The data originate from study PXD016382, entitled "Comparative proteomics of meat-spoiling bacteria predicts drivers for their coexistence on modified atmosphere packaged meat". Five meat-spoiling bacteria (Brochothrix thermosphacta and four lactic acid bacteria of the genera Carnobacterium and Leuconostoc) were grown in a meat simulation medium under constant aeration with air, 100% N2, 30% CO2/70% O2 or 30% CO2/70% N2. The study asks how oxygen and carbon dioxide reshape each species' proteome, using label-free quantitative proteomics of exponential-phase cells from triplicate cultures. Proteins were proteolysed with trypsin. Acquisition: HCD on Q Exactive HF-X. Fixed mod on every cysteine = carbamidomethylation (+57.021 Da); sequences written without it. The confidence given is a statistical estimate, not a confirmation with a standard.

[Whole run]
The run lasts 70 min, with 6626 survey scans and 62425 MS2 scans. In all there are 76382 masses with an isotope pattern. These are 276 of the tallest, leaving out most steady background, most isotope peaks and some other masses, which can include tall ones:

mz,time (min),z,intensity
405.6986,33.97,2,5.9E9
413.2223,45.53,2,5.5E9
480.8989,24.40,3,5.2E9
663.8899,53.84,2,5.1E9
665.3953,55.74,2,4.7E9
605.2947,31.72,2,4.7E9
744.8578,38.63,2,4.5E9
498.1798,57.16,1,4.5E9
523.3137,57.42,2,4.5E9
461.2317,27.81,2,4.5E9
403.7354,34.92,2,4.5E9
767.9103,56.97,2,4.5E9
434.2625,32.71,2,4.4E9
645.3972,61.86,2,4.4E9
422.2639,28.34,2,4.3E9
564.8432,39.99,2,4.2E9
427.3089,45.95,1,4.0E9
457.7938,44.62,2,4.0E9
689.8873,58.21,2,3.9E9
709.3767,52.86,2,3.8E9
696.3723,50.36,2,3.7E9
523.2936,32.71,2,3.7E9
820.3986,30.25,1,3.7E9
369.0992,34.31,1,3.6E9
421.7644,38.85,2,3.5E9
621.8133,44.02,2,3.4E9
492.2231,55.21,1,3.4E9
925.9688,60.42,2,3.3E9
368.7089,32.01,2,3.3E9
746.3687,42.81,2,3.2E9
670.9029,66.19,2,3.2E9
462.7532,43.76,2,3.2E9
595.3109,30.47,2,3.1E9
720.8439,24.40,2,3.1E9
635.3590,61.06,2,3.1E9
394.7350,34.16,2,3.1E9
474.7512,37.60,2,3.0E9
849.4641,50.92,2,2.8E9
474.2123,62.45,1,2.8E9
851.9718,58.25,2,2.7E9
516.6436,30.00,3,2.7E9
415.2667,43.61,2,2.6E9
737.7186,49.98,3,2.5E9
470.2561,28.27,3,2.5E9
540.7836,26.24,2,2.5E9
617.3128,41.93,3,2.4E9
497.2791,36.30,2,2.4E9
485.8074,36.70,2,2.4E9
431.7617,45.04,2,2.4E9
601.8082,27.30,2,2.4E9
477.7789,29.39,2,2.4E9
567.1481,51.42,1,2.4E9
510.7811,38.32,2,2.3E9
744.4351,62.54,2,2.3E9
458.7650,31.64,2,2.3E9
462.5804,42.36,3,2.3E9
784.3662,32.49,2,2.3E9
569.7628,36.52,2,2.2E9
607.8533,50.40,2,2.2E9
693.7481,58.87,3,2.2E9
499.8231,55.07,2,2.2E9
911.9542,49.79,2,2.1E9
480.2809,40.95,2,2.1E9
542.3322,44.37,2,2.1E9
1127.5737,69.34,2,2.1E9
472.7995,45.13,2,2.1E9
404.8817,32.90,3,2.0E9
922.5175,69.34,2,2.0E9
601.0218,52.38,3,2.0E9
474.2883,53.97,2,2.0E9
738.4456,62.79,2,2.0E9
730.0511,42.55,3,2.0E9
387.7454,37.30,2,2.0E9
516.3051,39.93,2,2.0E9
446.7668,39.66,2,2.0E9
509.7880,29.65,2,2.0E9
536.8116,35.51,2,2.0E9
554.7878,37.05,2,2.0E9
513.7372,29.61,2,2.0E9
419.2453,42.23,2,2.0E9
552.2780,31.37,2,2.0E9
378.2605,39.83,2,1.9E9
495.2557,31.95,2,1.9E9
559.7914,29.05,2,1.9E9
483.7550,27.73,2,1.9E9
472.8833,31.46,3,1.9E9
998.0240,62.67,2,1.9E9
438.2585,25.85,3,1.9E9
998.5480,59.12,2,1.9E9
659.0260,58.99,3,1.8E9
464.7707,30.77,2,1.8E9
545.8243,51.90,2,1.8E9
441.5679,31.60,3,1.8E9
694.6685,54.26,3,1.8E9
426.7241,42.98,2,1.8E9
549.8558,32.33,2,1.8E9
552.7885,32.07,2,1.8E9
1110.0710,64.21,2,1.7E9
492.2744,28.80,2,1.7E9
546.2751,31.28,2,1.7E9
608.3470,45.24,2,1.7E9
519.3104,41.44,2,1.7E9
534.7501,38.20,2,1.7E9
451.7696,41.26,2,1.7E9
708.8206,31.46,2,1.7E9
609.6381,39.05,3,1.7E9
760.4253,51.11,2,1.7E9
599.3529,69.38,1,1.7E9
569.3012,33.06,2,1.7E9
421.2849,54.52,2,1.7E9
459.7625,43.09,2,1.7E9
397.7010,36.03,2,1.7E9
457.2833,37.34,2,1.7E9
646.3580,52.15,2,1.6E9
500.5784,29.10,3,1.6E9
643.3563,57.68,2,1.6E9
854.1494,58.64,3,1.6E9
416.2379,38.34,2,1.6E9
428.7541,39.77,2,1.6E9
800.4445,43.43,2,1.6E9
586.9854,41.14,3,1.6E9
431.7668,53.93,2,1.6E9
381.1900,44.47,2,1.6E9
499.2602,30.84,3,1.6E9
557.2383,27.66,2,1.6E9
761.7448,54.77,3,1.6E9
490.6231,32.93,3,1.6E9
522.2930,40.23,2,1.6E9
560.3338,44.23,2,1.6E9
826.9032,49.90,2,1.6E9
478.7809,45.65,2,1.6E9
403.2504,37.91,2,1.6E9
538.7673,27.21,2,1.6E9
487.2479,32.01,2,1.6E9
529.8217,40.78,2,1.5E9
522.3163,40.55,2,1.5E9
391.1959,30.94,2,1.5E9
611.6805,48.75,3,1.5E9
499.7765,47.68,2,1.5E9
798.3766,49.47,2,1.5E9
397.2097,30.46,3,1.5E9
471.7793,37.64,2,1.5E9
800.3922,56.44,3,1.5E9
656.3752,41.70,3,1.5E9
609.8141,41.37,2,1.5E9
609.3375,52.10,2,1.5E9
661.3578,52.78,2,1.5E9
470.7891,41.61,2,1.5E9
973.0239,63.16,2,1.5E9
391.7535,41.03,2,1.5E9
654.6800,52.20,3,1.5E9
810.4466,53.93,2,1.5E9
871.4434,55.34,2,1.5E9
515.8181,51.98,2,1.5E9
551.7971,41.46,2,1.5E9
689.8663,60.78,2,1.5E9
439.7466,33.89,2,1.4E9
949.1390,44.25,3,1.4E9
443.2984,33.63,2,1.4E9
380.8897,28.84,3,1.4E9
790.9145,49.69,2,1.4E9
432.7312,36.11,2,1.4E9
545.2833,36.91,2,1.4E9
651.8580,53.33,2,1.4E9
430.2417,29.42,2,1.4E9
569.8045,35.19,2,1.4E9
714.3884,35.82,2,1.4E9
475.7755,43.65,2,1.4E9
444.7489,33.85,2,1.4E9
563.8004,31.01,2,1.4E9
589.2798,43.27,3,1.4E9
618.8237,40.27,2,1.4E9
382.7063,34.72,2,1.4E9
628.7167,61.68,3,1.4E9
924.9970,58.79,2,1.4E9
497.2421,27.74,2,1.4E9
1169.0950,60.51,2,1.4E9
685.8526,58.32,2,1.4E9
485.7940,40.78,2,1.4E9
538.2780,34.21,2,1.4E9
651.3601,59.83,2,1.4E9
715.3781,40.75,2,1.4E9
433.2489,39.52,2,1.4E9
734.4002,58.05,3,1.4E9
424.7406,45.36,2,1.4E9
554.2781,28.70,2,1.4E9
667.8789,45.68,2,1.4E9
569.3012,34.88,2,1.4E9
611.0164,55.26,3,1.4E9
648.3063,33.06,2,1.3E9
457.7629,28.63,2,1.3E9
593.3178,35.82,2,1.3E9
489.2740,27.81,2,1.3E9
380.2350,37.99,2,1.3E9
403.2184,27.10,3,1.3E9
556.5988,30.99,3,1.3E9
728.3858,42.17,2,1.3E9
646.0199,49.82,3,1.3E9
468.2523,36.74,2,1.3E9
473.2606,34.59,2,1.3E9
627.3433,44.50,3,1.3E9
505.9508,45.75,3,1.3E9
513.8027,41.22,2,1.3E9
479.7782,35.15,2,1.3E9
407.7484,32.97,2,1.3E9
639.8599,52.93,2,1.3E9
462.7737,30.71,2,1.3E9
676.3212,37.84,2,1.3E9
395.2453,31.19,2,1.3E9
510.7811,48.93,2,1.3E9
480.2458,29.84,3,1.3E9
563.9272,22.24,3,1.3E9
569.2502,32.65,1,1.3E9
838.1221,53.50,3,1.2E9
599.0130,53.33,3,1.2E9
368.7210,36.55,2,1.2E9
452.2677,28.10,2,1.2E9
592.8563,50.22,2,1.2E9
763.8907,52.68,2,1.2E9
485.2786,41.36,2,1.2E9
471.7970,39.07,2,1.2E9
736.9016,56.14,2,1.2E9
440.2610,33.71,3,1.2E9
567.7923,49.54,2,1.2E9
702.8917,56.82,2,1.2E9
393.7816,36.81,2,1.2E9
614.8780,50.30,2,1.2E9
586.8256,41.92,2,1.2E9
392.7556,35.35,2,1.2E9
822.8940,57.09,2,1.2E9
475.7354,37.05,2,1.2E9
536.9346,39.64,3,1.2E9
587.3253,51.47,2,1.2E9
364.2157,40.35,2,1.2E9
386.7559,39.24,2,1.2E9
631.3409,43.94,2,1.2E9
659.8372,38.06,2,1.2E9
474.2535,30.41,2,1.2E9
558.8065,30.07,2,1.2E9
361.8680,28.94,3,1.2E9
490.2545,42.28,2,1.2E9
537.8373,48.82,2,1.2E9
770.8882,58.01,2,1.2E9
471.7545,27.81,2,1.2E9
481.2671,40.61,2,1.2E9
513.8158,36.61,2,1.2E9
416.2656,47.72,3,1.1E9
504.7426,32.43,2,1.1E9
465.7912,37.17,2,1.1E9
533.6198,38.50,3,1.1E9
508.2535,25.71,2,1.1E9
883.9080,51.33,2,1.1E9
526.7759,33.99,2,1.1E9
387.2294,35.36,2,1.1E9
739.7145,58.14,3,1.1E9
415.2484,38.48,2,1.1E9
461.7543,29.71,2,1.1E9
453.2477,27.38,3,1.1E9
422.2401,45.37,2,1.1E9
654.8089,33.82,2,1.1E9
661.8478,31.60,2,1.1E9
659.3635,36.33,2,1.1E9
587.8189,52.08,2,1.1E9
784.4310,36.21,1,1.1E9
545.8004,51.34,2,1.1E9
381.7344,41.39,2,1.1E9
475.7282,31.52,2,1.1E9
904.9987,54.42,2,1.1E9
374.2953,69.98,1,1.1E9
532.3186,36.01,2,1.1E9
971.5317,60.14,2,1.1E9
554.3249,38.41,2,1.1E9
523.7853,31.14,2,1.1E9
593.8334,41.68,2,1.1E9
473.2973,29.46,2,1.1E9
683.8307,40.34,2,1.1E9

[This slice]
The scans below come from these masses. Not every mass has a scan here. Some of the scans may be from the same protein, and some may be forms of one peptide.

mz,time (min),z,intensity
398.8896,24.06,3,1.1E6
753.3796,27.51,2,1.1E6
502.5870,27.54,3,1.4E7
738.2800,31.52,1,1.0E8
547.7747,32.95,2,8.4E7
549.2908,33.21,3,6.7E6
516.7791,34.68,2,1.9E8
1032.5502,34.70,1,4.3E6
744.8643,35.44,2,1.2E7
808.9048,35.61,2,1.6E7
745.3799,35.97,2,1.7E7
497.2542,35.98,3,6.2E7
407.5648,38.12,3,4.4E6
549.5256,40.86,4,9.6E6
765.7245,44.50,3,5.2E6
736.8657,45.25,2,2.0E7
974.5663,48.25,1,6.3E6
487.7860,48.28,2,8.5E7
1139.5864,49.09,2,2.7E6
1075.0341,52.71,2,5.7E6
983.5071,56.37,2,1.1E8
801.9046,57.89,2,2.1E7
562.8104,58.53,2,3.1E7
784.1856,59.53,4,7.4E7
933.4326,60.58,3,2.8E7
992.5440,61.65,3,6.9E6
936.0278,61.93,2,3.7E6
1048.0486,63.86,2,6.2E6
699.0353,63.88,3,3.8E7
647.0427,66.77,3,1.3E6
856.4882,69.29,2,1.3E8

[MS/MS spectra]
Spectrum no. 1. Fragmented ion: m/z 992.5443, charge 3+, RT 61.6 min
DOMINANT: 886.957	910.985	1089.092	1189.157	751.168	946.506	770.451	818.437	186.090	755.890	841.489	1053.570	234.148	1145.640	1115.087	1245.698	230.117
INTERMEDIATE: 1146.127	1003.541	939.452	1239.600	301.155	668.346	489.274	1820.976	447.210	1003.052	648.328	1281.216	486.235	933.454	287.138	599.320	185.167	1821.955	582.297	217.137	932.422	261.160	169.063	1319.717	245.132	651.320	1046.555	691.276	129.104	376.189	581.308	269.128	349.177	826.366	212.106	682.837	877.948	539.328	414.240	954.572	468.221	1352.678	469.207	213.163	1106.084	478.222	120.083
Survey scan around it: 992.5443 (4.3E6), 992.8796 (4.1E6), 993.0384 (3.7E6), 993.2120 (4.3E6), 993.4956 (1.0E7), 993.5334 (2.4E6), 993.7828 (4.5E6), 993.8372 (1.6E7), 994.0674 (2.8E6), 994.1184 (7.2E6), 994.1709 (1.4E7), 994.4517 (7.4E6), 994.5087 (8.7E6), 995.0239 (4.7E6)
Fragment matches: y2 +SK at 234.15; y3 +D at 349.18; y4 +E at 478.22; y6 +GL at 648.33; y8 +GL at 818.44; y9 +D at 933.45; y10 +I at 1046.56; y17 at 1820.98; y17(2+) at 910.99; y18(2+) +A at 946.51; y19(2+) +L at 1003.05; y20(2+) +T at 1053.57; y21(2+) +A at 1089.09; y22(2+) +I at 1145.64; y23(2+) +S at 1189.16; y24(2+) +L at 1245.70; y25(2+) +A at 1281.22; b2 +GQ at 186.09; b3 +T at 287.14; b5 +QA at 486.24; b6 +L at 599.32; y1-H2O at 129.10; b2-NH3 at 169.06; b3-H2O at 269.13; b5-H2O at 468.22; b5-NH3 at 469.21; b6-H2O at 581.31; b6-NH3 at 582.30; b7-H2O at 668.35; int(QT-H2O) at 212.11; int(QT) at 230.12; int(TQA) at 301.16; int(TQAL) at 414.24
Plausible peptides:
* GQTQALSIATLAPLGEHQIIDGLGLEDSK: 99%
Protein: Polyribonucleotide nucleotidyltransferase (pnp, A0AAW9JXG9)

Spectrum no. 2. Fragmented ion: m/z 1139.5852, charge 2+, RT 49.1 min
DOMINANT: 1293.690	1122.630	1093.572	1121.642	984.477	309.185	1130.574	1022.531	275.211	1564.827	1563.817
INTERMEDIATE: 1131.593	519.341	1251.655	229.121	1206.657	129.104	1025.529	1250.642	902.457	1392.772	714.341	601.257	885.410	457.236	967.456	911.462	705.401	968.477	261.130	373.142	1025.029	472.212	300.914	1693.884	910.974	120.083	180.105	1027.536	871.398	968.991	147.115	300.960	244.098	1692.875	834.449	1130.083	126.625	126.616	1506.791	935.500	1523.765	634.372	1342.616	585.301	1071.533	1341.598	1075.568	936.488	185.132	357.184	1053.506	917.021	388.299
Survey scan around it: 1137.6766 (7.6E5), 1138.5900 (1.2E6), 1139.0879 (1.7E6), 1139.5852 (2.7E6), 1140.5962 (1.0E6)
Fragment matches: y1 +K at 147.12; y2 +K at 275.21; y3 +I at 388.30; y4 +M at 519.34; y5 +D at 634.37; y6 +A at 705.40; y7 +E at 834.45; y8 +T at 935.50; y9 +S at 1022.53; y10 +A at 1093.57; y11 +I at 1206.66; y12 +S at 1293.69; y13 +V at 1392.77; y14 +N at 1506.79; y15 +G at 1563.82; y16 +E at 1692.88; y17(2+) +Q at 910.97; y18(2+) +D at 968.48; y19(2+) +I at 1025.03; b2 +ID at 229.12; b4 +ID at 457.24; b5 +Q at 585.30; b6 +E at 714.34; b8 +GN at 885.41; b9 +V at 984.48; y1-H2O at 129.10; y10-H2O at 1075.57; y17-NH3(2+) at 902.46; b9-NH3 at 967.46; b10-H2O at 1053.51; precursor-H2O(2+) at 1130.08; precursor-NH3(2+) at 1130.57; int(IA) at 185.13; int(DQ) at 244.10; int(IDQ) at 357.18; int(DQE) at 373.14; int(DIDQ) at 472.21; y19(2+)+i at 1025.53; y15+i at 1564.83; y16+i at 1693.88
Plausible peptides:
* IDIDQEGNVSIASTEADMIKK selected as M+1: 99%
Protein: Polyribonucleotide nucleotidyltransferase (pnp, A0AAW9JXG9)

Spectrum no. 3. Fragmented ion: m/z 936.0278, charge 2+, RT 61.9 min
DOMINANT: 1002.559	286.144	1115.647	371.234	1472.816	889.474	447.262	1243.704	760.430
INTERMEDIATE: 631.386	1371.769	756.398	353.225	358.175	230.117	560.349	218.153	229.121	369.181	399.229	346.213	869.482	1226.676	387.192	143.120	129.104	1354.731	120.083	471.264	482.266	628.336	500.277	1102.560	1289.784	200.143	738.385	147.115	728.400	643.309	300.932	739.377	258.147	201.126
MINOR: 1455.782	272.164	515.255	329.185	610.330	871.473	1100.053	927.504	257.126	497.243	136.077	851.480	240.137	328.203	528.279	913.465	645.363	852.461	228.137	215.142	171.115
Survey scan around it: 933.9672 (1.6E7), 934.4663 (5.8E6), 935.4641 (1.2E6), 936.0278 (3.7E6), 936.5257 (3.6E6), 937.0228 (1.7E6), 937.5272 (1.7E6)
Fragment matches: y1 +K at 147.12; y2 +A at 218.15; y3 +Q at 346.21; y4 +T at 447.26; y5 +L at 560.35; y6 +A at 631.39; y7 +E at 760.43; y8 +E at 889.47; y9 +L at 1002.56; y10 +I at 1115.65; y11 +Q at 1243.70; y12 +Q at 1371.77; y13 +T at 1472.82; b2 +ID at 229.12; b3 +G at 286.14; b4 +I at 399.23; b5 +T at 500.28; b6 +Q at 628.34; b7 +Q at 756.40; b8 +I at 869.48; y1-H2O at 129.10; y2-H2O at 200.14; y3-H2O at 328.20; y3-NH3 at 329.19; y11-NH3 at 1226.68; y12-NH3 at 1354.73; y13-NH3 at 1455.78; y13-NH3(2+) at 728.40; b5-H2O at 482.27; b6-H2O at 610.33; b7-H2O at 738.39; b7-NH3 at 739.38; b8-H2O at 851.48; b8-NH3 at 852.46; a2 at 201.13; a3 at 258.15; a4 at 371.23; precursor-NH3(2+) at 927.50; int(GI-CO) at 143.12; int(GI) at 171.12; int(IT) at 215.14; int(TQ) at 230.12; int(QQ) at 257.13; int(GIT) at 272.16; int(TQQ) at 358.18; int(DGIT) at 387.19; int(ITQQ) at 471.26
Plausible peptides:
* IDGITQQILEEALTQAK: 90%
Protein: Polyribonucleotide nucleotidyltransferase (pnp, A0AAW9JXG9)

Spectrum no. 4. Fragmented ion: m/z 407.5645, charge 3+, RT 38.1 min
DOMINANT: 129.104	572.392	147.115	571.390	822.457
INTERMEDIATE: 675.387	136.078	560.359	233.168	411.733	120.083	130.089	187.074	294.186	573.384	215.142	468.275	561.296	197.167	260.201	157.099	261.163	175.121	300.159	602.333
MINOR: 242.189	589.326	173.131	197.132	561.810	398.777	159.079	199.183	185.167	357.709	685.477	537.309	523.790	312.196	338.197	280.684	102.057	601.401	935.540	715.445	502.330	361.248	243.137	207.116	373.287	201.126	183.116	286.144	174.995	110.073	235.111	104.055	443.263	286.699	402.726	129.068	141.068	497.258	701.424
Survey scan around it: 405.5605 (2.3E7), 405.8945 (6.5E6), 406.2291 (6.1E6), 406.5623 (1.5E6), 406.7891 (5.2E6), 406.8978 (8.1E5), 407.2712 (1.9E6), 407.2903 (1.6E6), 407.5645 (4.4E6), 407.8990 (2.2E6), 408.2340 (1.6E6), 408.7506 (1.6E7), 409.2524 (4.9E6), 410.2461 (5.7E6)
Fragment matches: y1 +R at 175.12; y5 at 560.36; y5(2+) at 280.68; y6 +D at 675.39; y6(2+) at 338.20; y7 +F at 822.46; y7(2+) at 411.73; y8 +I at 935.54; y8(2+) at 468.28; b2 +VG at 157.10; b3 +E at 286.14; b10(2+) at 523.79; y7-H2O(2+) at 402.73; a2 at 129.10; int(GEI) at 300.16; imm E at 102.06; imm F at 120.08
Plausible peptides:
* VGEIFDGTVKR: 99%
Protein: Polyribonucleotide nucleotidyltransferase (pnp, A0AAW9JXG9)

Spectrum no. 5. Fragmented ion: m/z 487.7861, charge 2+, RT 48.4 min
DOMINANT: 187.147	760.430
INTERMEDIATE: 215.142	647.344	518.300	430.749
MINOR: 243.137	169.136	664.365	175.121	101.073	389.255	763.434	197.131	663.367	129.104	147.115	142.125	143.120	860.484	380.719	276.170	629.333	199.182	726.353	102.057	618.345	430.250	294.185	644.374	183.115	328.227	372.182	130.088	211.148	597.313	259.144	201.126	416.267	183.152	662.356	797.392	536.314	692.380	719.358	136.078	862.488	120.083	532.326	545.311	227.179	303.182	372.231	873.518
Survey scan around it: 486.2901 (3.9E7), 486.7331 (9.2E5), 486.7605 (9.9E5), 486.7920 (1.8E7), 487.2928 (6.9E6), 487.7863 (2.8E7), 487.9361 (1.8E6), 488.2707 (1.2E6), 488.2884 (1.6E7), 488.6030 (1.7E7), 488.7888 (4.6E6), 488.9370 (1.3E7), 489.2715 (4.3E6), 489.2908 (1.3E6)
Fragment matches: y1 +R at 175.12; y2 +T at 276.17; y3 +L at 389.26; y4 +E at 518.30; y5 +E at 647.34; y6 +I at 760.43; y6(2+) at 380.72; y7 +I at 873.52; b2 +TI at 215.14; b3 +I at 328.23; y2-NH3 at 259.14; y3-NH3 at 372.23; y5-H2O at 629.33; b2-H2O at 197.13; a2 at 187.15; int(II-CO) at 199.18; int(II) at 227.18; int(IE) at 243.14; int(IEE) at 372.18; imm E at 102.06
Plausible peptides:
* TIIEELTR: 99%
Protein: Polyribonucleotide nucleotidyltransferase (pnp, A0AAW9JXG9)

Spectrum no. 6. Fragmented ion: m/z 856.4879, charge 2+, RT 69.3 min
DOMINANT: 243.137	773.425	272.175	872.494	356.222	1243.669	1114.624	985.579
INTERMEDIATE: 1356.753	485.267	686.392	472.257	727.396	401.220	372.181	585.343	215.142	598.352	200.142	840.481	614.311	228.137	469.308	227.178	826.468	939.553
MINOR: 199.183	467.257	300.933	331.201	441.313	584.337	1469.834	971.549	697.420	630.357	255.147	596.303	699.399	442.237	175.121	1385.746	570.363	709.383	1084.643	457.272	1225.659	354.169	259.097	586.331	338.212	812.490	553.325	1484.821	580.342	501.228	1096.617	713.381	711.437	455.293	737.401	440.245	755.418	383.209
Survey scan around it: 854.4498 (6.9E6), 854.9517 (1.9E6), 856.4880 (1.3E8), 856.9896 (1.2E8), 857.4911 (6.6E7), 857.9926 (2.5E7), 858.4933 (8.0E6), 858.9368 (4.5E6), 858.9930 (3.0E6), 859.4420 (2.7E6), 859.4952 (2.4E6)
Fragment matches: y1 +R at 175.12; y2 +P at 272.18; y3 +E at 401.22; y4 +A at 472.26; y5 +I at 585.34; y6 +T at 686.39; y7 +S at 773.43; y8 +V at 872.49; y9 +L at 985.58; y10 +E at 1114.62; y11 +E at 1243.67; y12 +L at 1356.75; y13 +I at 1469.83; b2 +LE at 243.14; b3 +I at 356.22; b4 +L at 469.31; b5 +E at 598.35; b6 +E at 727.40; b7 +L at 840.48; b8 +V at 939.55; y2-NH3 at 255.15; y3-H2O at 383.21; y7-H2O at 755.42; y10-H2O at 1096.62; y11-H2O at 1225.66; b3-H2O at 338.21; b5-H2O at 580.34; b6-H2O at 709.38; a2 at 215.14; a4 at 441.31; a6 at 699.40; a7 at 812.49; int(IL-CO) at 199.18; int(IL) at 227.18; int(EE) at 259.10; int(LEE-H2O) at 354.17; int(LEE) at 372.18; int(EILE) at 485.27
Plausible peptides:
* LEILEELVSTIAEPR: 99%
Protein: Polyribonucleotide nucleotidyltransferase (pnp, A0AAW9JXG9)

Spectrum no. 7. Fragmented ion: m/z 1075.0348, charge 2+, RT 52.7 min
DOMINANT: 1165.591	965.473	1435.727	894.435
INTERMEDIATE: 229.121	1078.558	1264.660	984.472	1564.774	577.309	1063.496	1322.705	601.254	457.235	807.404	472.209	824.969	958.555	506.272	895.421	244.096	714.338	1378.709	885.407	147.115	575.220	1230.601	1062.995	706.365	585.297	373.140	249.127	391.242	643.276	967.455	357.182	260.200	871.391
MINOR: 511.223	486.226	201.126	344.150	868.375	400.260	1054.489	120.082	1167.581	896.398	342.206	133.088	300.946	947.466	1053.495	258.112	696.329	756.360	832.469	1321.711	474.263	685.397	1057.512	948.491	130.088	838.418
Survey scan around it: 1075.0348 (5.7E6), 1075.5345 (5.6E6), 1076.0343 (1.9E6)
Fragment matches: y1 +K at 147.12; y2 +I at 260.20; y3 +M at 391.24; y4 +D at 506.27; y5 +A at 577.31; y7 +TE at 807.40; y8 +S at 894.44; y9 +A at 965.47; y10 +I at 1078.56; y11 +S at 1165.59; y12 +V at 1264.66; y13 +N at 1378.71; y14 +G at 1435.73; y15 +E at 1564.77; b2 +ID at 229.12; b3 +I at 342.21; b4 +D at 457.24; b5 +Q at 585.30; b6 +E at 714.34; b8 +GN at 885.41; b9 +V at 984.47; y1-NH3 at 130.09; y9-H2O at 947.47; y17-H2O(2+) at 895.42; b6-H2O at 696.33; b8-NH3 at 868.38; b9-NH3 at 967.46; b10-H2O at 1053.50; b10-NH3 at 1054.49; a2 at 201.13; int(DQ) at 244.10; int(QE) at 258.11; int(DID) at 344.15; int(IDQ) at 357.18; int(DQE) at 373.14; int(DIDQ) at 472.21; int(IDQE) at 486.23
Plausible peptides:
* IDIDQEGNVSIASTEADMIK: 99%
Protein: Polyribonucleotide nucleotidyltransferase (pnp, A0AAW9JXG9)

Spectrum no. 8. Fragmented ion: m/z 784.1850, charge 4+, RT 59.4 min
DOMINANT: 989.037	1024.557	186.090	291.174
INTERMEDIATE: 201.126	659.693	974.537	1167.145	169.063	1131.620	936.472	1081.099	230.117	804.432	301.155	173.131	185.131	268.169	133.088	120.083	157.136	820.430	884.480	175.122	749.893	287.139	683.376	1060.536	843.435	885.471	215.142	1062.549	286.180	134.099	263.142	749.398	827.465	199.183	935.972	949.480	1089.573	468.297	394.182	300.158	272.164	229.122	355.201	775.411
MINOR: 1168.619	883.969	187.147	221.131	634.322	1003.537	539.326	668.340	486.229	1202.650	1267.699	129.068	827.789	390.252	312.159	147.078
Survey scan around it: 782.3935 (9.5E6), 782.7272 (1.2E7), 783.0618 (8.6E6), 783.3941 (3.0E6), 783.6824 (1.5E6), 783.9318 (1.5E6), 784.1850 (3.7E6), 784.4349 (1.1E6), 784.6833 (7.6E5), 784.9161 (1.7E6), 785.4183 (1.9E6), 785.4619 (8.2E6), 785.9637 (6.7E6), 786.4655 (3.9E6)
Fragment matches: y1 +R at 175.12; y3 +SK at 390.25; y5 +ED at 634.32; y7 +GL at 804.43; y9 +GL at 974.54; y10 +D at 1089.57; y11 +I at 1202.65; y16(2+) at 883.97; y18(2+) +PL at 989.04; y18(3+) at 659.69; y19(2+) +A at 1024.56; y19(3+) at 683.38; y20(2+) +L at 1081.10; y21(2+) +T at 1131.62; y22(2+) +A at 1167.15; b2 +GQ at 186.09; b3 +T at 287.14; b2-NH3 at 169.06; b7-H2O at 668.34; int(AL-CO) at 157.14; int(LS-CO) at 173.13; int(AL) at 185.13; int(TL-CO) at 187.15; int(LS) at 201.13; int(TL) at 215.14; int(ID) at 229.12; int(QT) at 230.12; int(PLG) at 268.17; int(ALS) at 272.16; int(IAT) at 286.18; int(LGE) at 300.16; int(TQA) at 301.16
Plausible peptides:
* GQTQALSIATLAPLGEHQIIDGLGLEDSKR selected as M+2: 99%
Protein: Polyribonucleotide nucleotidyltransferase (pnp, A0AAW9JXG9)

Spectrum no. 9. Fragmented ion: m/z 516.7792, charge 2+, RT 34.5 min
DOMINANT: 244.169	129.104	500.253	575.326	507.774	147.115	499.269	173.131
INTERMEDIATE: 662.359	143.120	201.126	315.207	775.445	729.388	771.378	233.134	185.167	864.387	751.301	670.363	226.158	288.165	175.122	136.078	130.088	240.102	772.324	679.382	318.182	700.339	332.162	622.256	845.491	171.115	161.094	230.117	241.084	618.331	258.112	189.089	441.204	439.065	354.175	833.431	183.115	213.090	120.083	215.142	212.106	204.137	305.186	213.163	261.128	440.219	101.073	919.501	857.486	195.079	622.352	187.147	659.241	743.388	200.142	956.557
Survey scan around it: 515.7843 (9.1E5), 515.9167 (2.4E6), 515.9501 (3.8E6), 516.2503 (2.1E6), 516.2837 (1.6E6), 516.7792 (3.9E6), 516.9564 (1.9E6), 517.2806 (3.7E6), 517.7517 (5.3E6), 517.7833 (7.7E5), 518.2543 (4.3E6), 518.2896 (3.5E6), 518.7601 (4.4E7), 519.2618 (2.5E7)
Fragment matches: y1 +K at 147.12; y2 +P at 244.17; y3 +A at 315.21; y5 +PY at 575.33; y5(2+) at 288.17; y6 +S at 662.36; y7 +L at 775.45; b2 +QE at 258.11; y1-H2O at 129.10; y1-NH3 at 130.09; y2-H2O at 226.16; b2-H2O at 240.10; b2-NH3 at 241.08; b4-H2O at 440.22; b4-NH3 at 441.20; b6-H2O at 700.34; b7-H2O at 771.38; a1 at 101.07; a2 at 230.12; precursor-H2O(2+) at 507.77; imm Y at 136.08
Plausible peptides:
* QELSPYAPK: 99%
Protein: Polyribonucleotide nucleotidyltransferase (pnp, A0AAW9JXG9)

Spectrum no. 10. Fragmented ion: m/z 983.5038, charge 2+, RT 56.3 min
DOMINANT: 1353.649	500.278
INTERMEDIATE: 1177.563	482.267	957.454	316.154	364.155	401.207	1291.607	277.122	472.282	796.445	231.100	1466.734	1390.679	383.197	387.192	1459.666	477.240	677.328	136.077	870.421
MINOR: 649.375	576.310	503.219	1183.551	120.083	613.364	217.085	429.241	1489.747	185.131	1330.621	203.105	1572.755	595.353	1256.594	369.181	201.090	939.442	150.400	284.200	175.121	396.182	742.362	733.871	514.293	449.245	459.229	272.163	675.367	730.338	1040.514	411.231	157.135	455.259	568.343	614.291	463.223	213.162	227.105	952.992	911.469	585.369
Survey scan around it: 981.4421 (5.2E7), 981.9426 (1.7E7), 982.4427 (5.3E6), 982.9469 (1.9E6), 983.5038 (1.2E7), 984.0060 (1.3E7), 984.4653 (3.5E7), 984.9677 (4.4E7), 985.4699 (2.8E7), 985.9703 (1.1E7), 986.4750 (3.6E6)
Fragment matches: y1 +R at 175.12; y5 at 649.38; y6 +F at 796.45; y7 +D at 911.47; y8 +E at 1040.51; y10 +SE at 1256.59; y11 +P at 1353.65; y11(2+) at 677.33; y12 +I at 1466.73; y12(2+) at 733.87; b2 +AL at 185.13; b3 +S at 272.16; b4 +E at 401.21; b5 +V at 500.28; b6 +I at 613.36; b4-H2O at 383.20; b5-H2O at 482.27; b6-H2O at 595.35; a2 at 157.14; a5 at 472.28; a6 at 585.37; int(VI) at 213.16; int(SE) at 217.09; int(SEV) at 316.15; int(LSEV) at 429.24; imm F at 120.08; imm Y at 136.08
Plausible peptides:
* ALSEVIPSEEDFPYTIR: 99%
Protein: Polyribonucleotide nucleotidyltransferase (pnp, A0AAW9JXG9)
Probable second peptide in the scan: HLAYEQQSPEFEITEF, 2+, precursor 984.46. Ions: y3 at 396.18; b6 at 742.36; b7 at 870.42; b8 at 957.45; b10 at 1183.55; b11 at 1330.62; b12 at 1459.67; b13 at 1572.76

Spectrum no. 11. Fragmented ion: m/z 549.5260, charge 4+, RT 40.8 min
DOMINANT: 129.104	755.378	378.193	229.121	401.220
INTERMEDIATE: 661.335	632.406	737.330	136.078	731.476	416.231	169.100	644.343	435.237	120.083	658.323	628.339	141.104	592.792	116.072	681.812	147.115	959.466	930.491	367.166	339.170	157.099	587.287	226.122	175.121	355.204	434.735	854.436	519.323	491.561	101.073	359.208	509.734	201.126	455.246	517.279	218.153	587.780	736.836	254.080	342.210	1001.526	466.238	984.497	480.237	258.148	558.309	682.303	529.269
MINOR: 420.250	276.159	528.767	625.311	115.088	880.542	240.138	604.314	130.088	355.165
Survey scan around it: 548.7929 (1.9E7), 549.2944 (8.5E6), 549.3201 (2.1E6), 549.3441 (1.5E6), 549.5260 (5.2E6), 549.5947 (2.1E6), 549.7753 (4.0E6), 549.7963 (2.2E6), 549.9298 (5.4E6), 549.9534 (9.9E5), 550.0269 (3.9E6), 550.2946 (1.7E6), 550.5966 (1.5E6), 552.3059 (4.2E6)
Fragment matches: y1 +R at 175.12; y3 +PS at 359.21; y4 +G at 416.23; y5 +T at 517.28; y6 +S at 604.31; y7 +G at 661.34; b7 at 959.47; b7(2+) at 480.24; b8(2+) +P at 528.77; b9(2+) +Q at 592.79; y6-NH3 at 587.29; imm Q at 101.07; imm F at 120.08; imm Y at 136.08; b8(2+)+i at 529.27
Plausible peptides:
* FIHHYNFPQYSVGSTGPSR selected as M+1: 99%
Protein: Polyribonucleotide nucleotidyltransferase (pnp, A0AAW9JXG9)

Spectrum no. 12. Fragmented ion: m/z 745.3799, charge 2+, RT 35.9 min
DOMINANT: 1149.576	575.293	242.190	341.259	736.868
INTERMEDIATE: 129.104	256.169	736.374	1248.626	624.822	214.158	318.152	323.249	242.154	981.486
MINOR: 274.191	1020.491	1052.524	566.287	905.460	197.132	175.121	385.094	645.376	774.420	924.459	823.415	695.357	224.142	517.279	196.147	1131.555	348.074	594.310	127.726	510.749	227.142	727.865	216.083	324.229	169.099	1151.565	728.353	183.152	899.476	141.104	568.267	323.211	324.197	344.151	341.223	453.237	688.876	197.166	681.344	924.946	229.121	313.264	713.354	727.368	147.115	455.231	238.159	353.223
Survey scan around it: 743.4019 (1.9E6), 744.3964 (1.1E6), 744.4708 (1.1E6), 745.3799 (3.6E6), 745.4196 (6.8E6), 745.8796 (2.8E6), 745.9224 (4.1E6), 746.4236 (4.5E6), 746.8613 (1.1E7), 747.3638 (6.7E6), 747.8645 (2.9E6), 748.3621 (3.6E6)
Fragment matches: y1 +R at 175.12; y2 +V at 274.19; y4 +NE at 517.28; y5 +K at 645.38; y6 +E at 774.42; y7 +M at 905.46; y7(2+) at 453.24; y8 +D at 1020.49; y8(2+) at 510.75; y11(2+) +IVE at 681.34; b2 +QI at 242.15; b3 +V at 341.22; b2-H2O at 224.14; b3-H2O at 323.21; b3-NH3 at 324.20; b5-NH3 at 568.27; a2 at 214.16; precursor-H2O(2+) at 736.37; precursor-NH3(2+) at 736.87; int(VED) at 344.15
Plausible peptides:
* QIVEDMEKNEVR: 99%
Protein: Polyribonucleotide nucleotidyltransferase (pnp, A0AAW9JXG9)
Probable second peptide in the scan: LKVPAGTQTGTNFR, 2+, precursor 745.42. Ions: b2 at 242.19; b3 at 341.26; y5 at 594.31; y6 at 695.36; y7 at 823.42; y8 at 924.46; y9 at 981.49; y10 at 1052.52; y11 at 1149.58

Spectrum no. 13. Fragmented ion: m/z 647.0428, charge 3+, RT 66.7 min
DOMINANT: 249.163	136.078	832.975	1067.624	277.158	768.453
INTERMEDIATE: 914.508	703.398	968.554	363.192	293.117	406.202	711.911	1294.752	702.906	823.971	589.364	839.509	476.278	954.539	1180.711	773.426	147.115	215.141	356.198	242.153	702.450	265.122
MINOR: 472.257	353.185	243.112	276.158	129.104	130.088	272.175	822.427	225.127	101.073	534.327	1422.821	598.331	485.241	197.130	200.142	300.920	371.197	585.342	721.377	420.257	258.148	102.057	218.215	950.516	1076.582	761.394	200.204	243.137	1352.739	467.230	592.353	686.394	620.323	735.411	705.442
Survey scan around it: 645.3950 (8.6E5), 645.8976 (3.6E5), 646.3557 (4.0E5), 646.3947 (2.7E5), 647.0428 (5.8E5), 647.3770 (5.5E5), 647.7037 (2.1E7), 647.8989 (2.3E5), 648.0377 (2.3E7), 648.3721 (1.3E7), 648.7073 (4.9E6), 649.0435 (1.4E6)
Against scan 6, this peptide measures about 227.15 Da heavier. The peaks in common include that scan's y2, y4, y5, y6 and y7. Moved by the same mass: scan 6's b6 to 954.54 (b8 here), b7 to 1067.62 (b9 here).
Fragment matches: y2 +PR at 272.18; y4 +AE at 472.26; y5 +I at 585.34; y6 +T at 686.39; y7 +S at 773.43; b8 at 954.54; b9 +L at 1067.62; y9-NH3 at 968.55; imm E at 102.06
Plausible peptides:
* ARLEILEELVSTIAEPR: 90%
Protein: Polyribonucleotide nucleotidyltransferase (pnp, A0AAW9JXG9)
Probable second peptide in the scan: IYEIQNIVEHILLSEK, 3+, precursor 647.70. Ions: y1 at 147.12; y2 at 276.16; b2 at 277.16; y3 at 363.19; b3 at 406.20; y4 at 476.28; y5 at 589.36; y6 at 702.45; b6 at 761.39; y7 at 839.51; y10 at 1180.71; y11 at 1294.75; b11 at 1352.74; y12 at 1422.82

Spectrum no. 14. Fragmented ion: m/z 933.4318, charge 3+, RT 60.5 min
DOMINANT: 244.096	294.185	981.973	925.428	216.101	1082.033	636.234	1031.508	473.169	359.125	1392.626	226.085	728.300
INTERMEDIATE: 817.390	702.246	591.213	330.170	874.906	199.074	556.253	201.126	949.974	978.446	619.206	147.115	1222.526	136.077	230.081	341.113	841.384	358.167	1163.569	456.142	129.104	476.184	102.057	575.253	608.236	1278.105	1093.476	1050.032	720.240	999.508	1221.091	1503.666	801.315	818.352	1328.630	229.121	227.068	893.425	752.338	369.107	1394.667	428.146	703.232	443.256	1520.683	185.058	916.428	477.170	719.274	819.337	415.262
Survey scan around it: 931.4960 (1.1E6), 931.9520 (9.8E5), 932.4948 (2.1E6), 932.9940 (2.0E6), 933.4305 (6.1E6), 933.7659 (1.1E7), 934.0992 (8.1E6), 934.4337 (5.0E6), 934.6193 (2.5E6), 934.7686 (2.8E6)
Fragment matches: y1 +K at 147.12; y2 +F at 294.19; y4 +M(+15.99)D at 556.25; y6 +GD at 728.30; y7 +L at 841.38; y8 +H at 978.45; y9 +D at 1093.48; y10 +E at 1222.53; y12 +GL at 1392.63; y13 +Q at 1520.68; y14(2+) +I at 817.39; y15(2+) +D at 874.91; y16(2+) +T at 925.43; y17(2+) +L at 981.97; y18(2+) +V at 1031.51; y19(2+) +T at 1082.03; y20(2+) +Y at 1163.57; y22(2+) +DN at 1278.11; b2 +NE at 244.10; b3 +D at 359.13; b4 +N at 473.17; b5 +Y at 636.23; y1-H2O at 129.10; y12-CH4SO at 1328.63; y13-NH3 at 1503.67; y13-NH3(2+) at 752.34; y16-CH4SO(2+) at 893.43; y16-H2O(2+) at 916.43; y17-CH4SO(2+) at 949.97; y18-CH4SO(2+) at 999.51; y19-CH4SO(2+) at 1050.03; b2-H2O at 226.09; b2-NH3 at 227.07; b3-H2O at 341.11; b4-NH3 at 456.14; b5-NH3 at 619.21; b6-H2O at 719.27; a2 at 216.10; a5 at 608.24; int(TV) at 201.13; int(DI) at 229.12; int(DN) at 230.08; int(LTD) at 330.17; int(LED) at 358.17; int(TVLT) at 415.26; int(LTDI) at 443.26; imm E at 102.06; imm Y at 136.08
Plausible peptides:
* NEDNYTVLTDIQGLEDHLGDM(+15.99)DFK: 99%
Protein: Polyribonucleotide nucleotidyltransferase (pnp, A0AAW9JXG9)

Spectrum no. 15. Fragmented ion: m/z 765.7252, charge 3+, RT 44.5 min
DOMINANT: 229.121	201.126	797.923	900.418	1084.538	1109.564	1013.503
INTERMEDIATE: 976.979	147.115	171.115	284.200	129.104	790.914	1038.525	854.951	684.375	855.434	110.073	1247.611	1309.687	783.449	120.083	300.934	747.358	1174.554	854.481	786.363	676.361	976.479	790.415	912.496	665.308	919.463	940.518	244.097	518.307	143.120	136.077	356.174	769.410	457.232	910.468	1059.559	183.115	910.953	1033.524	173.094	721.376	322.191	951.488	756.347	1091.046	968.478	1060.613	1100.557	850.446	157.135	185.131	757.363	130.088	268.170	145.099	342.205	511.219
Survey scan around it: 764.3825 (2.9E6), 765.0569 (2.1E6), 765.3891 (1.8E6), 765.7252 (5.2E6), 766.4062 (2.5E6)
Fragment matches: y1 +K at 147.12; y4(2+) +M(+15.99)IK at 268.17; y7 +EAD at 850.45; y8 +T at 951.49; y9 +S at 1038.53; y10 +A at 1109.56; y12 +SI at 1309.69; y15(2+) +GNV at 790.42; y18(2+) +DQE at 976.48; b2 +ID at 229.12; b3 +I at 342.21; b4 +D at 457.23; y1-H2O at 129.10; y1-NH3 at 130.09; y4-NH3 at 518.31; a2 at 201.13; y15(2+)+i at 790.91; y18(2+)+i at 976.98
Plausible peptides:
* IDIDQEGNVSIASTEADM(+15.99)IKK selected as M+2: 90%
* IDIDQEGN(+0.98)VSIASTEADM(+15.99)IKK selected as M+1: 10%
The extra dalton could be deamidation or an isotope peak.
Protein: Polyribonucleotide nucleotidyltransferase (pnp, A0AAW9JXG9)

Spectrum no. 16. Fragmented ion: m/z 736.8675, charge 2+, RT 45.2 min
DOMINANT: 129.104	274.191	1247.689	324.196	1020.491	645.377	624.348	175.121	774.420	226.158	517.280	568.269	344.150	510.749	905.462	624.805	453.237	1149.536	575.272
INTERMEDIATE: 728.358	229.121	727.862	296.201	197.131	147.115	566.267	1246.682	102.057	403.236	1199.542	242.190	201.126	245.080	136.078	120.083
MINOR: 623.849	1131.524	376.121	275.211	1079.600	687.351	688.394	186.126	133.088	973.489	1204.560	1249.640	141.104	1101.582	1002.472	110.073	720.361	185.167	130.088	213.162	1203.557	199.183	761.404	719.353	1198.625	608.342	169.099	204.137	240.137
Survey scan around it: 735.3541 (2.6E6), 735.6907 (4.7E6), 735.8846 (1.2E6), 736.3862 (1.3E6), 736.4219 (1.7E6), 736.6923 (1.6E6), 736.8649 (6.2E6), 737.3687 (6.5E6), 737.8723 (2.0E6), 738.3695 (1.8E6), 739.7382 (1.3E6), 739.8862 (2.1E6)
Compared with scan 12, this peptide measures about 17.02 Da lighter. Recurring here: scan 12's y1, y2, y4, y5, y6, y7, y8 and y8(2+). Shifted by that mass: scan 12's b3 to 324.20.
Fragment matches: y1 +R at 175.12; y2 +V at 274.19; y3 +E at 403.24; y4 +N at 517.28; y5 +K at 645.38; y6 +E at 774.42; y7 +M at 905.46; y8 +D at 1020.49; y8(2+) at 510.75; y9 +E at 1149.54; y9(2+) at 575.27; y10(2+) +V at 624.81; b3 +(-17.03)-QIV at 324.20; b4 +E at 453.24; b5 +D at 568.27; b10 at 1199.54; y8-H2O at 1002.47; y9-H2O at 1131.52; y9-H2O(2+) at 566.27; a2 at 197.13; a3 at 296.20; precursor-H2O(2+) at 727.86; precursor-NH3(2+) at 728.36; int(IV-CO) at 185.17; int(VE-CO) at 201.13; int(IV) at 213.16; int(VE) at 229.12; int(ED) at 245.08; int(VED) at 344.15; int(EDM) at 376.12; imm E at 102.06
Plausible peptides:
* (-17.03)-QIVEDMEKNEVR: 99%
Protein: Polyribonucleotide nucleotidyltransferase (pnp, A0AAW9JXG9)

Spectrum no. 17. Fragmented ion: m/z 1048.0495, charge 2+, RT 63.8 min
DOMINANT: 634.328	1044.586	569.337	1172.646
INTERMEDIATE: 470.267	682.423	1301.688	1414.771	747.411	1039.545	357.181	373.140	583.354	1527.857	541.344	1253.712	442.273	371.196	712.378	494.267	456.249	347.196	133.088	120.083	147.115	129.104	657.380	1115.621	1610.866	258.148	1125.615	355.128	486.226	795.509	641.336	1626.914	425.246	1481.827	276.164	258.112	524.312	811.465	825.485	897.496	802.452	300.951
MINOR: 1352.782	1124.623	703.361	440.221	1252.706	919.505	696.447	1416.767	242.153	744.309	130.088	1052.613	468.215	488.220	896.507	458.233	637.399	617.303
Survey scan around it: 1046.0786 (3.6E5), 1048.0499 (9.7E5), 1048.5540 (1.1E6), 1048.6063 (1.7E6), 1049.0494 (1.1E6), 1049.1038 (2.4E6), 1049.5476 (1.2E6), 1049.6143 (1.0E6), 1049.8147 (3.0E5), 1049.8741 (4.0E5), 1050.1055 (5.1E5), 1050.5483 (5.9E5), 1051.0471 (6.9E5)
Fragment matches: y1 +K at 147.12; y3 +AE at 347.20; y4 +F at 494.27; y5 +F at 641.34; y6 +A at 712.38; y8 +AI at 896.51; y10 +DI at 1124.62; y11 +K at 1252.71; b3 +EEN at 373.14; b4 +I at 486.23; b6 +EE at 744.31; y1-H2O at 129.10; y1-NH3 at 130.09; y2-H2O at 258.15; b3-H2O at 355.13; b4-H2O at 468.22; a4 at 458.23; precursor-NH3(2+) at 1039.55; imm F at 120.08
Plausible peptides:
* EENIEEVKDIAIAFFAEK: 99%
Protein: Polyribonucleotide nucleotidyltransferase (pnp, A0AAW9JXG9)

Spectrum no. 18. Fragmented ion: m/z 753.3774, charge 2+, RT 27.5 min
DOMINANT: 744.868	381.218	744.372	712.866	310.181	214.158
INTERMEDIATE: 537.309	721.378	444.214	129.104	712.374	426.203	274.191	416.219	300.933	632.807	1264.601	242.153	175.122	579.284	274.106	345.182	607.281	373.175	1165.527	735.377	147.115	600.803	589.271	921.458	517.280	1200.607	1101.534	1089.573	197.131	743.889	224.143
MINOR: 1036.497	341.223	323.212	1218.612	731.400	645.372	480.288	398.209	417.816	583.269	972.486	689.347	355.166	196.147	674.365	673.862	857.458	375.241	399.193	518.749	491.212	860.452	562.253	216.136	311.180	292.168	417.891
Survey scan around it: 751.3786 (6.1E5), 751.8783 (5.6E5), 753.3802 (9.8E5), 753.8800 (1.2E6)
Against scan 12, the neutral mass is about 15.99 Da heavier. The peaks in common include scan 12's b2, b3, y1, y2, y4 and y5. Moved by the same mass, divided by the ion's charge: scan 12's y7 to 921.46, y8(2+) to 518.75, y11(2+) to 689.35.
Fragment matches: y1 +R at 175.12; y2 +V at 274.19; y4 +NE at 517.28; y5 +K at 645.37; y7 +M(+15.99)E at 921.46; y8(2+) +D at 518.75; y9 +E at 1165.53; y9(2+) at 583.27; y10 +V at 1264.60; y10(2+) at 632.81; y11(2+) +I at 689.35; b2 +QI at 242.15; b3 +V at 341.22; y7-CH4SO at 857.46; y8-CH4SO at 972.49; y9-CH4SO at 1101.53; y10-CH4SO at 1200.61; y10-CH4SO(2+) at 600.80; b2-H2O at 224.14; b3-H2O at 323.21; a2 at 214.16; precursor-CH4SO(2+) at 721.38; precursor-H2O(2+) at 744.37; precursor-NH3(2+) at 744.87
Plausible peptides:
* QIVEDM(+15.99)EKNEVR: 99%
Protein: Polyribonucleotide nucleotidyltransferase (pnp, A0AAW9JXG9)

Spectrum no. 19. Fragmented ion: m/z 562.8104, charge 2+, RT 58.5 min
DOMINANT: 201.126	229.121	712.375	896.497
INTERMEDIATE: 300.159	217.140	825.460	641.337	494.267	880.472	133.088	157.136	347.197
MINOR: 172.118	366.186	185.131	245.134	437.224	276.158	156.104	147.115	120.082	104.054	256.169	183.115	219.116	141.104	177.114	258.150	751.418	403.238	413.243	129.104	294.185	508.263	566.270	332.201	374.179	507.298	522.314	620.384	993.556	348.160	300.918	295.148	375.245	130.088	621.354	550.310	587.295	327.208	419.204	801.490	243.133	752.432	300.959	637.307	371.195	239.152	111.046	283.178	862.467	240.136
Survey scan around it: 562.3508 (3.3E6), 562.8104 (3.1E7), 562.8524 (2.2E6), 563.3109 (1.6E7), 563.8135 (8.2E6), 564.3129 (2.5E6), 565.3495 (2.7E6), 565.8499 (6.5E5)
Against scan 17, this peptide measures about 970.48 Da lighter. Recurring here: scan 17's y1, y3, y4, y5, y6 and y8.
Fragment matches: y1 +K at 147.12; y2 +E at 276.16; y3 +A at 347.20; y4 +F at 494.27; y5 +F at 641.34; y6 +A at 712.38; y7 +I at 825.46; y8 +A at 896.50; b2 +DI at 229.12; b3 +A at 300.16; b4 +I at 413.24; y1-H2O at 129.10; y1-NH3 at 130.09; y2-H2O at 258.15; a2 at 201.13; int(IA-CO) at 157.14; int(IA) at 185.13; int(AF) at 219.12; int(AIA) at 256.17; int(FF) at 295.15; int(IAF) at 332.20; int(FAE) at 348.16; int(AFF) at 366.19; int(AIAF) at 403.24; int(AFFA) at 437.22; imm F at 120.08
Plausible peptides:
* DIAIAFFAEK: 99%
Protein: Polyribonucleotide nucleotidyltransferase (pnp, A0AAW9JXG9)
Probable second peptide in the scan: MIEMLNVFK, 2+, precursor 562.80. Ions: b2 at 245.13; y2 at 294.19; b3 at 374.18; y4 at 507.30; y5 at 620.38; y7 at 880.47; y8 at 993.56

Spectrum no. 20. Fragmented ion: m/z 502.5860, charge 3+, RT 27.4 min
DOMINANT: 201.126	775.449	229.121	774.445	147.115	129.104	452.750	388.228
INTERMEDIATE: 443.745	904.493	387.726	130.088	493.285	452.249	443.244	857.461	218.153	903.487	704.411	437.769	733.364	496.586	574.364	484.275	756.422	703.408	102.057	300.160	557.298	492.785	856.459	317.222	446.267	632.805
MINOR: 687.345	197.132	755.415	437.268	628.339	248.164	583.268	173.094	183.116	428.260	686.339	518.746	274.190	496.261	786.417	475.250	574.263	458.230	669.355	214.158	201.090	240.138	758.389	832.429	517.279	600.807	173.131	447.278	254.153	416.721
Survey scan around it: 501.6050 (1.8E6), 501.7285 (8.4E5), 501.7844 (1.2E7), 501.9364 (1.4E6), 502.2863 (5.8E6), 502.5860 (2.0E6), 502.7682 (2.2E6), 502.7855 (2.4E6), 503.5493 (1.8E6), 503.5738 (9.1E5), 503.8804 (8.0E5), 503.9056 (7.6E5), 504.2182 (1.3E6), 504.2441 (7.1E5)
Same neutral mass as scan 18, in a different charge state and at about the same time. The peaks in common include scan 18's y2, y4, y8(2+), y9(2+) and y10(2+).
Fragment matches: y2 +VR at 274.19; y4 +NE at 517.28; y8(2+) at 518.75; y9(2+) +E at 583.27; y10(2+) +V at 632.81; y7-CH4SO at 857.46; y9-H2O(2+) at 574.26; y10-CH4SO(2+) at 600.81; a2 at 214.16; precursor-H2O(3+) at 496.59; imm E at 102.06
Plausible peptides:
* QIVEDM(+15.99)EKNEVR: 90%
Protein: Polyribonucleotide nucleotidyltransferase (pnp, A0AAW9JXG9)

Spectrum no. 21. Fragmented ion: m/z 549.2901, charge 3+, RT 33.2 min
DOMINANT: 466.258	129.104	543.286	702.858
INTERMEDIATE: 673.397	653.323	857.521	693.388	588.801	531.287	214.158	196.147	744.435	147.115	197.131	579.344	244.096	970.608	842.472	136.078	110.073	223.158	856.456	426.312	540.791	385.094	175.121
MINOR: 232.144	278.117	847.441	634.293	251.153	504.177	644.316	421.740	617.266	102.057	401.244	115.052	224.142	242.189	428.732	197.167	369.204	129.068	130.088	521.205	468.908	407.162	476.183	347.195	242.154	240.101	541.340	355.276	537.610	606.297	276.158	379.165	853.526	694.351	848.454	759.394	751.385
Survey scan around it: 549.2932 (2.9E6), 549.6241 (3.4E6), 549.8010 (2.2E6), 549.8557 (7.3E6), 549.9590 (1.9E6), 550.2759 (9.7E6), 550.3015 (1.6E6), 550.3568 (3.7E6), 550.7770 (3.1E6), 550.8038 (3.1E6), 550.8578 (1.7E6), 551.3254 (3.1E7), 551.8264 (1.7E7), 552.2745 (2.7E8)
Against scan 12, this peptide measures about 156.10 Da heavier. The peaks in common include that scan's b2 and y1. Moved by the same mass, divided by the ion's charge: scan 12's y7(2+) to 531.29 (y8(2+) here), y8(2+) to 588.80 (y9(2+) here), y11(2+) to 759.39 (y12(2+) here).
Fragment matches: y1 +R at 175.12; y6(2+) at 401.24; y8(2+) +ME at 531.29; y9(2+) +D at 588.80; y10(2+) +E at 653.32; y11(2+) +V at 702.86; y11(3+) at 468.91; y12(2+) +I at 759.39; b2 +QI at 242.15; y10-H2O(2+) at 644.32; y11-NH3(2+) at 694.35; b2-H2O at 224.14; a2 at 214.16; precursor-H2O(3+) at 543.29; imm E at 102.06
Plausible peptides:
* QIVEDMEKNEVRR: 99%
Protein: Polyribonucleotide nucleotidyltransferase (pnp, A0AAW9JXG9)
Probable second peptide in the scan: KLLAPGTTAVK, 2+, precursor 549.85. Ions: y1 at 147.12; b2 at 242.19; b3 at 355.28; b4 at 426.31; y7 at 673.40; y8 at 744.44; b9 at 853.53; y9 at 857.52; y10 at 970.61

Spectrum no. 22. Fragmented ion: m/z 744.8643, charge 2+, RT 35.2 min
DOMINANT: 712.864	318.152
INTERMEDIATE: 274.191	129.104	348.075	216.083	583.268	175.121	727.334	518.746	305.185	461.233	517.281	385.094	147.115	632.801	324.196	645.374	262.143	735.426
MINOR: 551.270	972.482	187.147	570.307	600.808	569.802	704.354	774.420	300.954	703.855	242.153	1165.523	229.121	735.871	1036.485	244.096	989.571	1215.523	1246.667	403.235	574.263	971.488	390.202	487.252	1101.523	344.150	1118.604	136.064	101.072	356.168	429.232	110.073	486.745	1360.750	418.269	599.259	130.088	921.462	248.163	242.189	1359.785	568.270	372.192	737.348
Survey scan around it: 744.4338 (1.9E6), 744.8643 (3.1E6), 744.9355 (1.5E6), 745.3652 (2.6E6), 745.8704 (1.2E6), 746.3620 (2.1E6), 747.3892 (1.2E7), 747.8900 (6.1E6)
Compared with scan 16, this peptide measures about 15.99 Da heavier. Recurring here: that scan's b3, b5, y1, y2, y3, y4, y5 and y6. Moved by the same mass, divided by the ion's charge: scan 16's y7 to 921.46, y8 to 1036.49, y8(2+) to 518.75, y9 to 1165.52, y9(2+) to 583.27.
Fragment matches: y1 +R at 175.12; y2 +V at 274.19; y3 +E at 403.24; y4 +N at 517.28; y5 +K at 645.37; y6 +E at 774.42; y7 +M(+15.99) at 921.46; y7(2+) at 461.23; y8 +D at 1036.49; y8(2+) at 518.75; y9 +E at 1165.52; y9(2+) at 583.27; y10(2+) +V at 632.80; b3 +(-17.03)-QIV at 324.20; b5 +ED at 568.27; y7-CH4SO(2+) at 429.23; y8-CH4SO at 972.48; y8-CH4SO(2+) at 486.75; y9-CH4SO at 1101.52; y9-CH4SO(2+) at 551.27; y9-H2O(2+) at 574.26; y10-CH4SO(2+) at 600.81; b10-H2O(2+) at 599.26; precursor-CH4SO(2+) at 712.86; int(VED) at 344.15; int(EKN) at 372.19; imm Q at 101.07
Plausible peptides:
* (-17.03)-QIVEDM(+15.99)EKNEVR: 99%
Protein: Polyribonucleotide nucleotidyltransferase (pnp, A0AAW9JXG9)

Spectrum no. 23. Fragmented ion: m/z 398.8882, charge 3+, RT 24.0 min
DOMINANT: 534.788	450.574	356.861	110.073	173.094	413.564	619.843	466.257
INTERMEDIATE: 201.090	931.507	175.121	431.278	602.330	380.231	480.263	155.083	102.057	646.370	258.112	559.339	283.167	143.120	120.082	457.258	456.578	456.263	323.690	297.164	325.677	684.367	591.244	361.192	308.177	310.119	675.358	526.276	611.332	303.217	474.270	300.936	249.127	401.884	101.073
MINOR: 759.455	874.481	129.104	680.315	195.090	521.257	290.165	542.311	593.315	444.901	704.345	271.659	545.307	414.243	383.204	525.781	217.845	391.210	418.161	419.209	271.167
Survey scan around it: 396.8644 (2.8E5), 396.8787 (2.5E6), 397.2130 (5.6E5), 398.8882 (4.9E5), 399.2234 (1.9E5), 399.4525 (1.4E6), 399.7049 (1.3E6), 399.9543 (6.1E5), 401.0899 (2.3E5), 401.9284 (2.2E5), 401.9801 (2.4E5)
Fragment matches: y1 +R at 175.12; y4 +LGE at 474.27; y5 +A at 545.31; y6 +G at 602.33; b4 at 456.26; b5 +H at 593.32; b5(2+) at 297.16; b6(2+) +G at 325.68; b7(2+) +A at 361.19; b7-NH3 at 704.35; imm E at 102.06; imm H at 110.07
Plausible peptides:
* REIGHGALGER: 99%
Protein: Polyribonucleotide nucleotidyltransferase (pnp, A0AAW9JXG9)

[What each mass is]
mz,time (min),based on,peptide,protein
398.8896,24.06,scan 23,REIGHGALGER,pnp
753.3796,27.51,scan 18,QIVEDM(+15.99)EKNEVR,pnp
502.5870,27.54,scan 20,QIVEDM(+15.99)EKNEVR,pnp
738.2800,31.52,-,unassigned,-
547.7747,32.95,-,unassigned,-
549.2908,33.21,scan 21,QIVEDMEKNEVRR,pnp
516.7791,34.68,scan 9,QELSPYAPK,pnp
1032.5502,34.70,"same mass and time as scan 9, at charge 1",QELSPYAPK,pnp
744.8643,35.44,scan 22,(-17.03)-QIVEDM(+15.99)EKNEVR,pnp
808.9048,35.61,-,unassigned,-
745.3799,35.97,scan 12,QIVEDMEKNEVR,pnp
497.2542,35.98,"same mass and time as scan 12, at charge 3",QIVEDMEKNEVR,pnp
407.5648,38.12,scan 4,VGEIFDGTVKR,pnp
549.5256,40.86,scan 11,FIHHYNFPQYSVGSTGPSR selected as M+1,pnp
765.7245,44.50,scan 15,IDIDQEGNVSIASTEADM(+15.99)IKK selected as M+2,pnp
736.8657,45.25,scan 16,(-17.03)-QIVEDMEKNEVR,pnp
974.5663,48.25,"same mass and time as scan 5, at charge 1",TIIEELTR,pnp
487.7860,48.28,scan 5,TIIEELTR,pnp
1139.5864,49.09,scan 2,IDIDQEGNVSIASTEADMIKK selected as M+1,pnp
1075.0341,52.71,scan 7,IDIDQEGNVSIASTEADMIK,pnp
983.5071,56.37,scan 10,ALSEVIPSEEDFPYTIR,pnp
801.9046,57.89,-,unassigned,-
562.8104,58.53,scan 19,DIAIAFFAEK,pnp
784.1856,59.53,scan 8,GQTQALSIATLAPLGEHQIIDGLGLEDSKR selected as M+2,pnp
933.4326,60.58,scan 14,NEDNYTVLTDIQGLEDHLGDM(+15.99)DFK,pnp
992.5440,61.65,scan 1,GQTQALSIATLAPLGEHQIIDGLGLEDSK,pnp
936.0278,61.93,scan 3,IDGITQQILEEALTQAK,pnp
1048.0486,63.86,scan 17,EENIEEVKDIAIAFFAEK,pnp
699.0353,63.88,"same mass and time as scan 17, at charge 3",EENIEEVKDIAIAFFAEK,pnp
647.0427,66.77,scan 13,ARLEILEELVSTIAEPR,pnp
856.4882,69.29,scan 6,LEILEELVSTIAEPR,pnp

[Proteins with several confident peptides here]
- Scans 1, 2, 3, 4, 5, 6, 7, 8, 9, 10, 11, 12, 13, 14, 15, 16, 17, 18, 19, 20, 21, 22 and 23: 18 peptides of Polyribonucleotide nucleotidyltransferase (pnp, A0AAW9JXG9). These scans cover residues 266-283, 299-311, 350-398, 403-430, 475-498, 515-531, 533-558, 591-611, 614-621 and 625-635 of its 704 residues.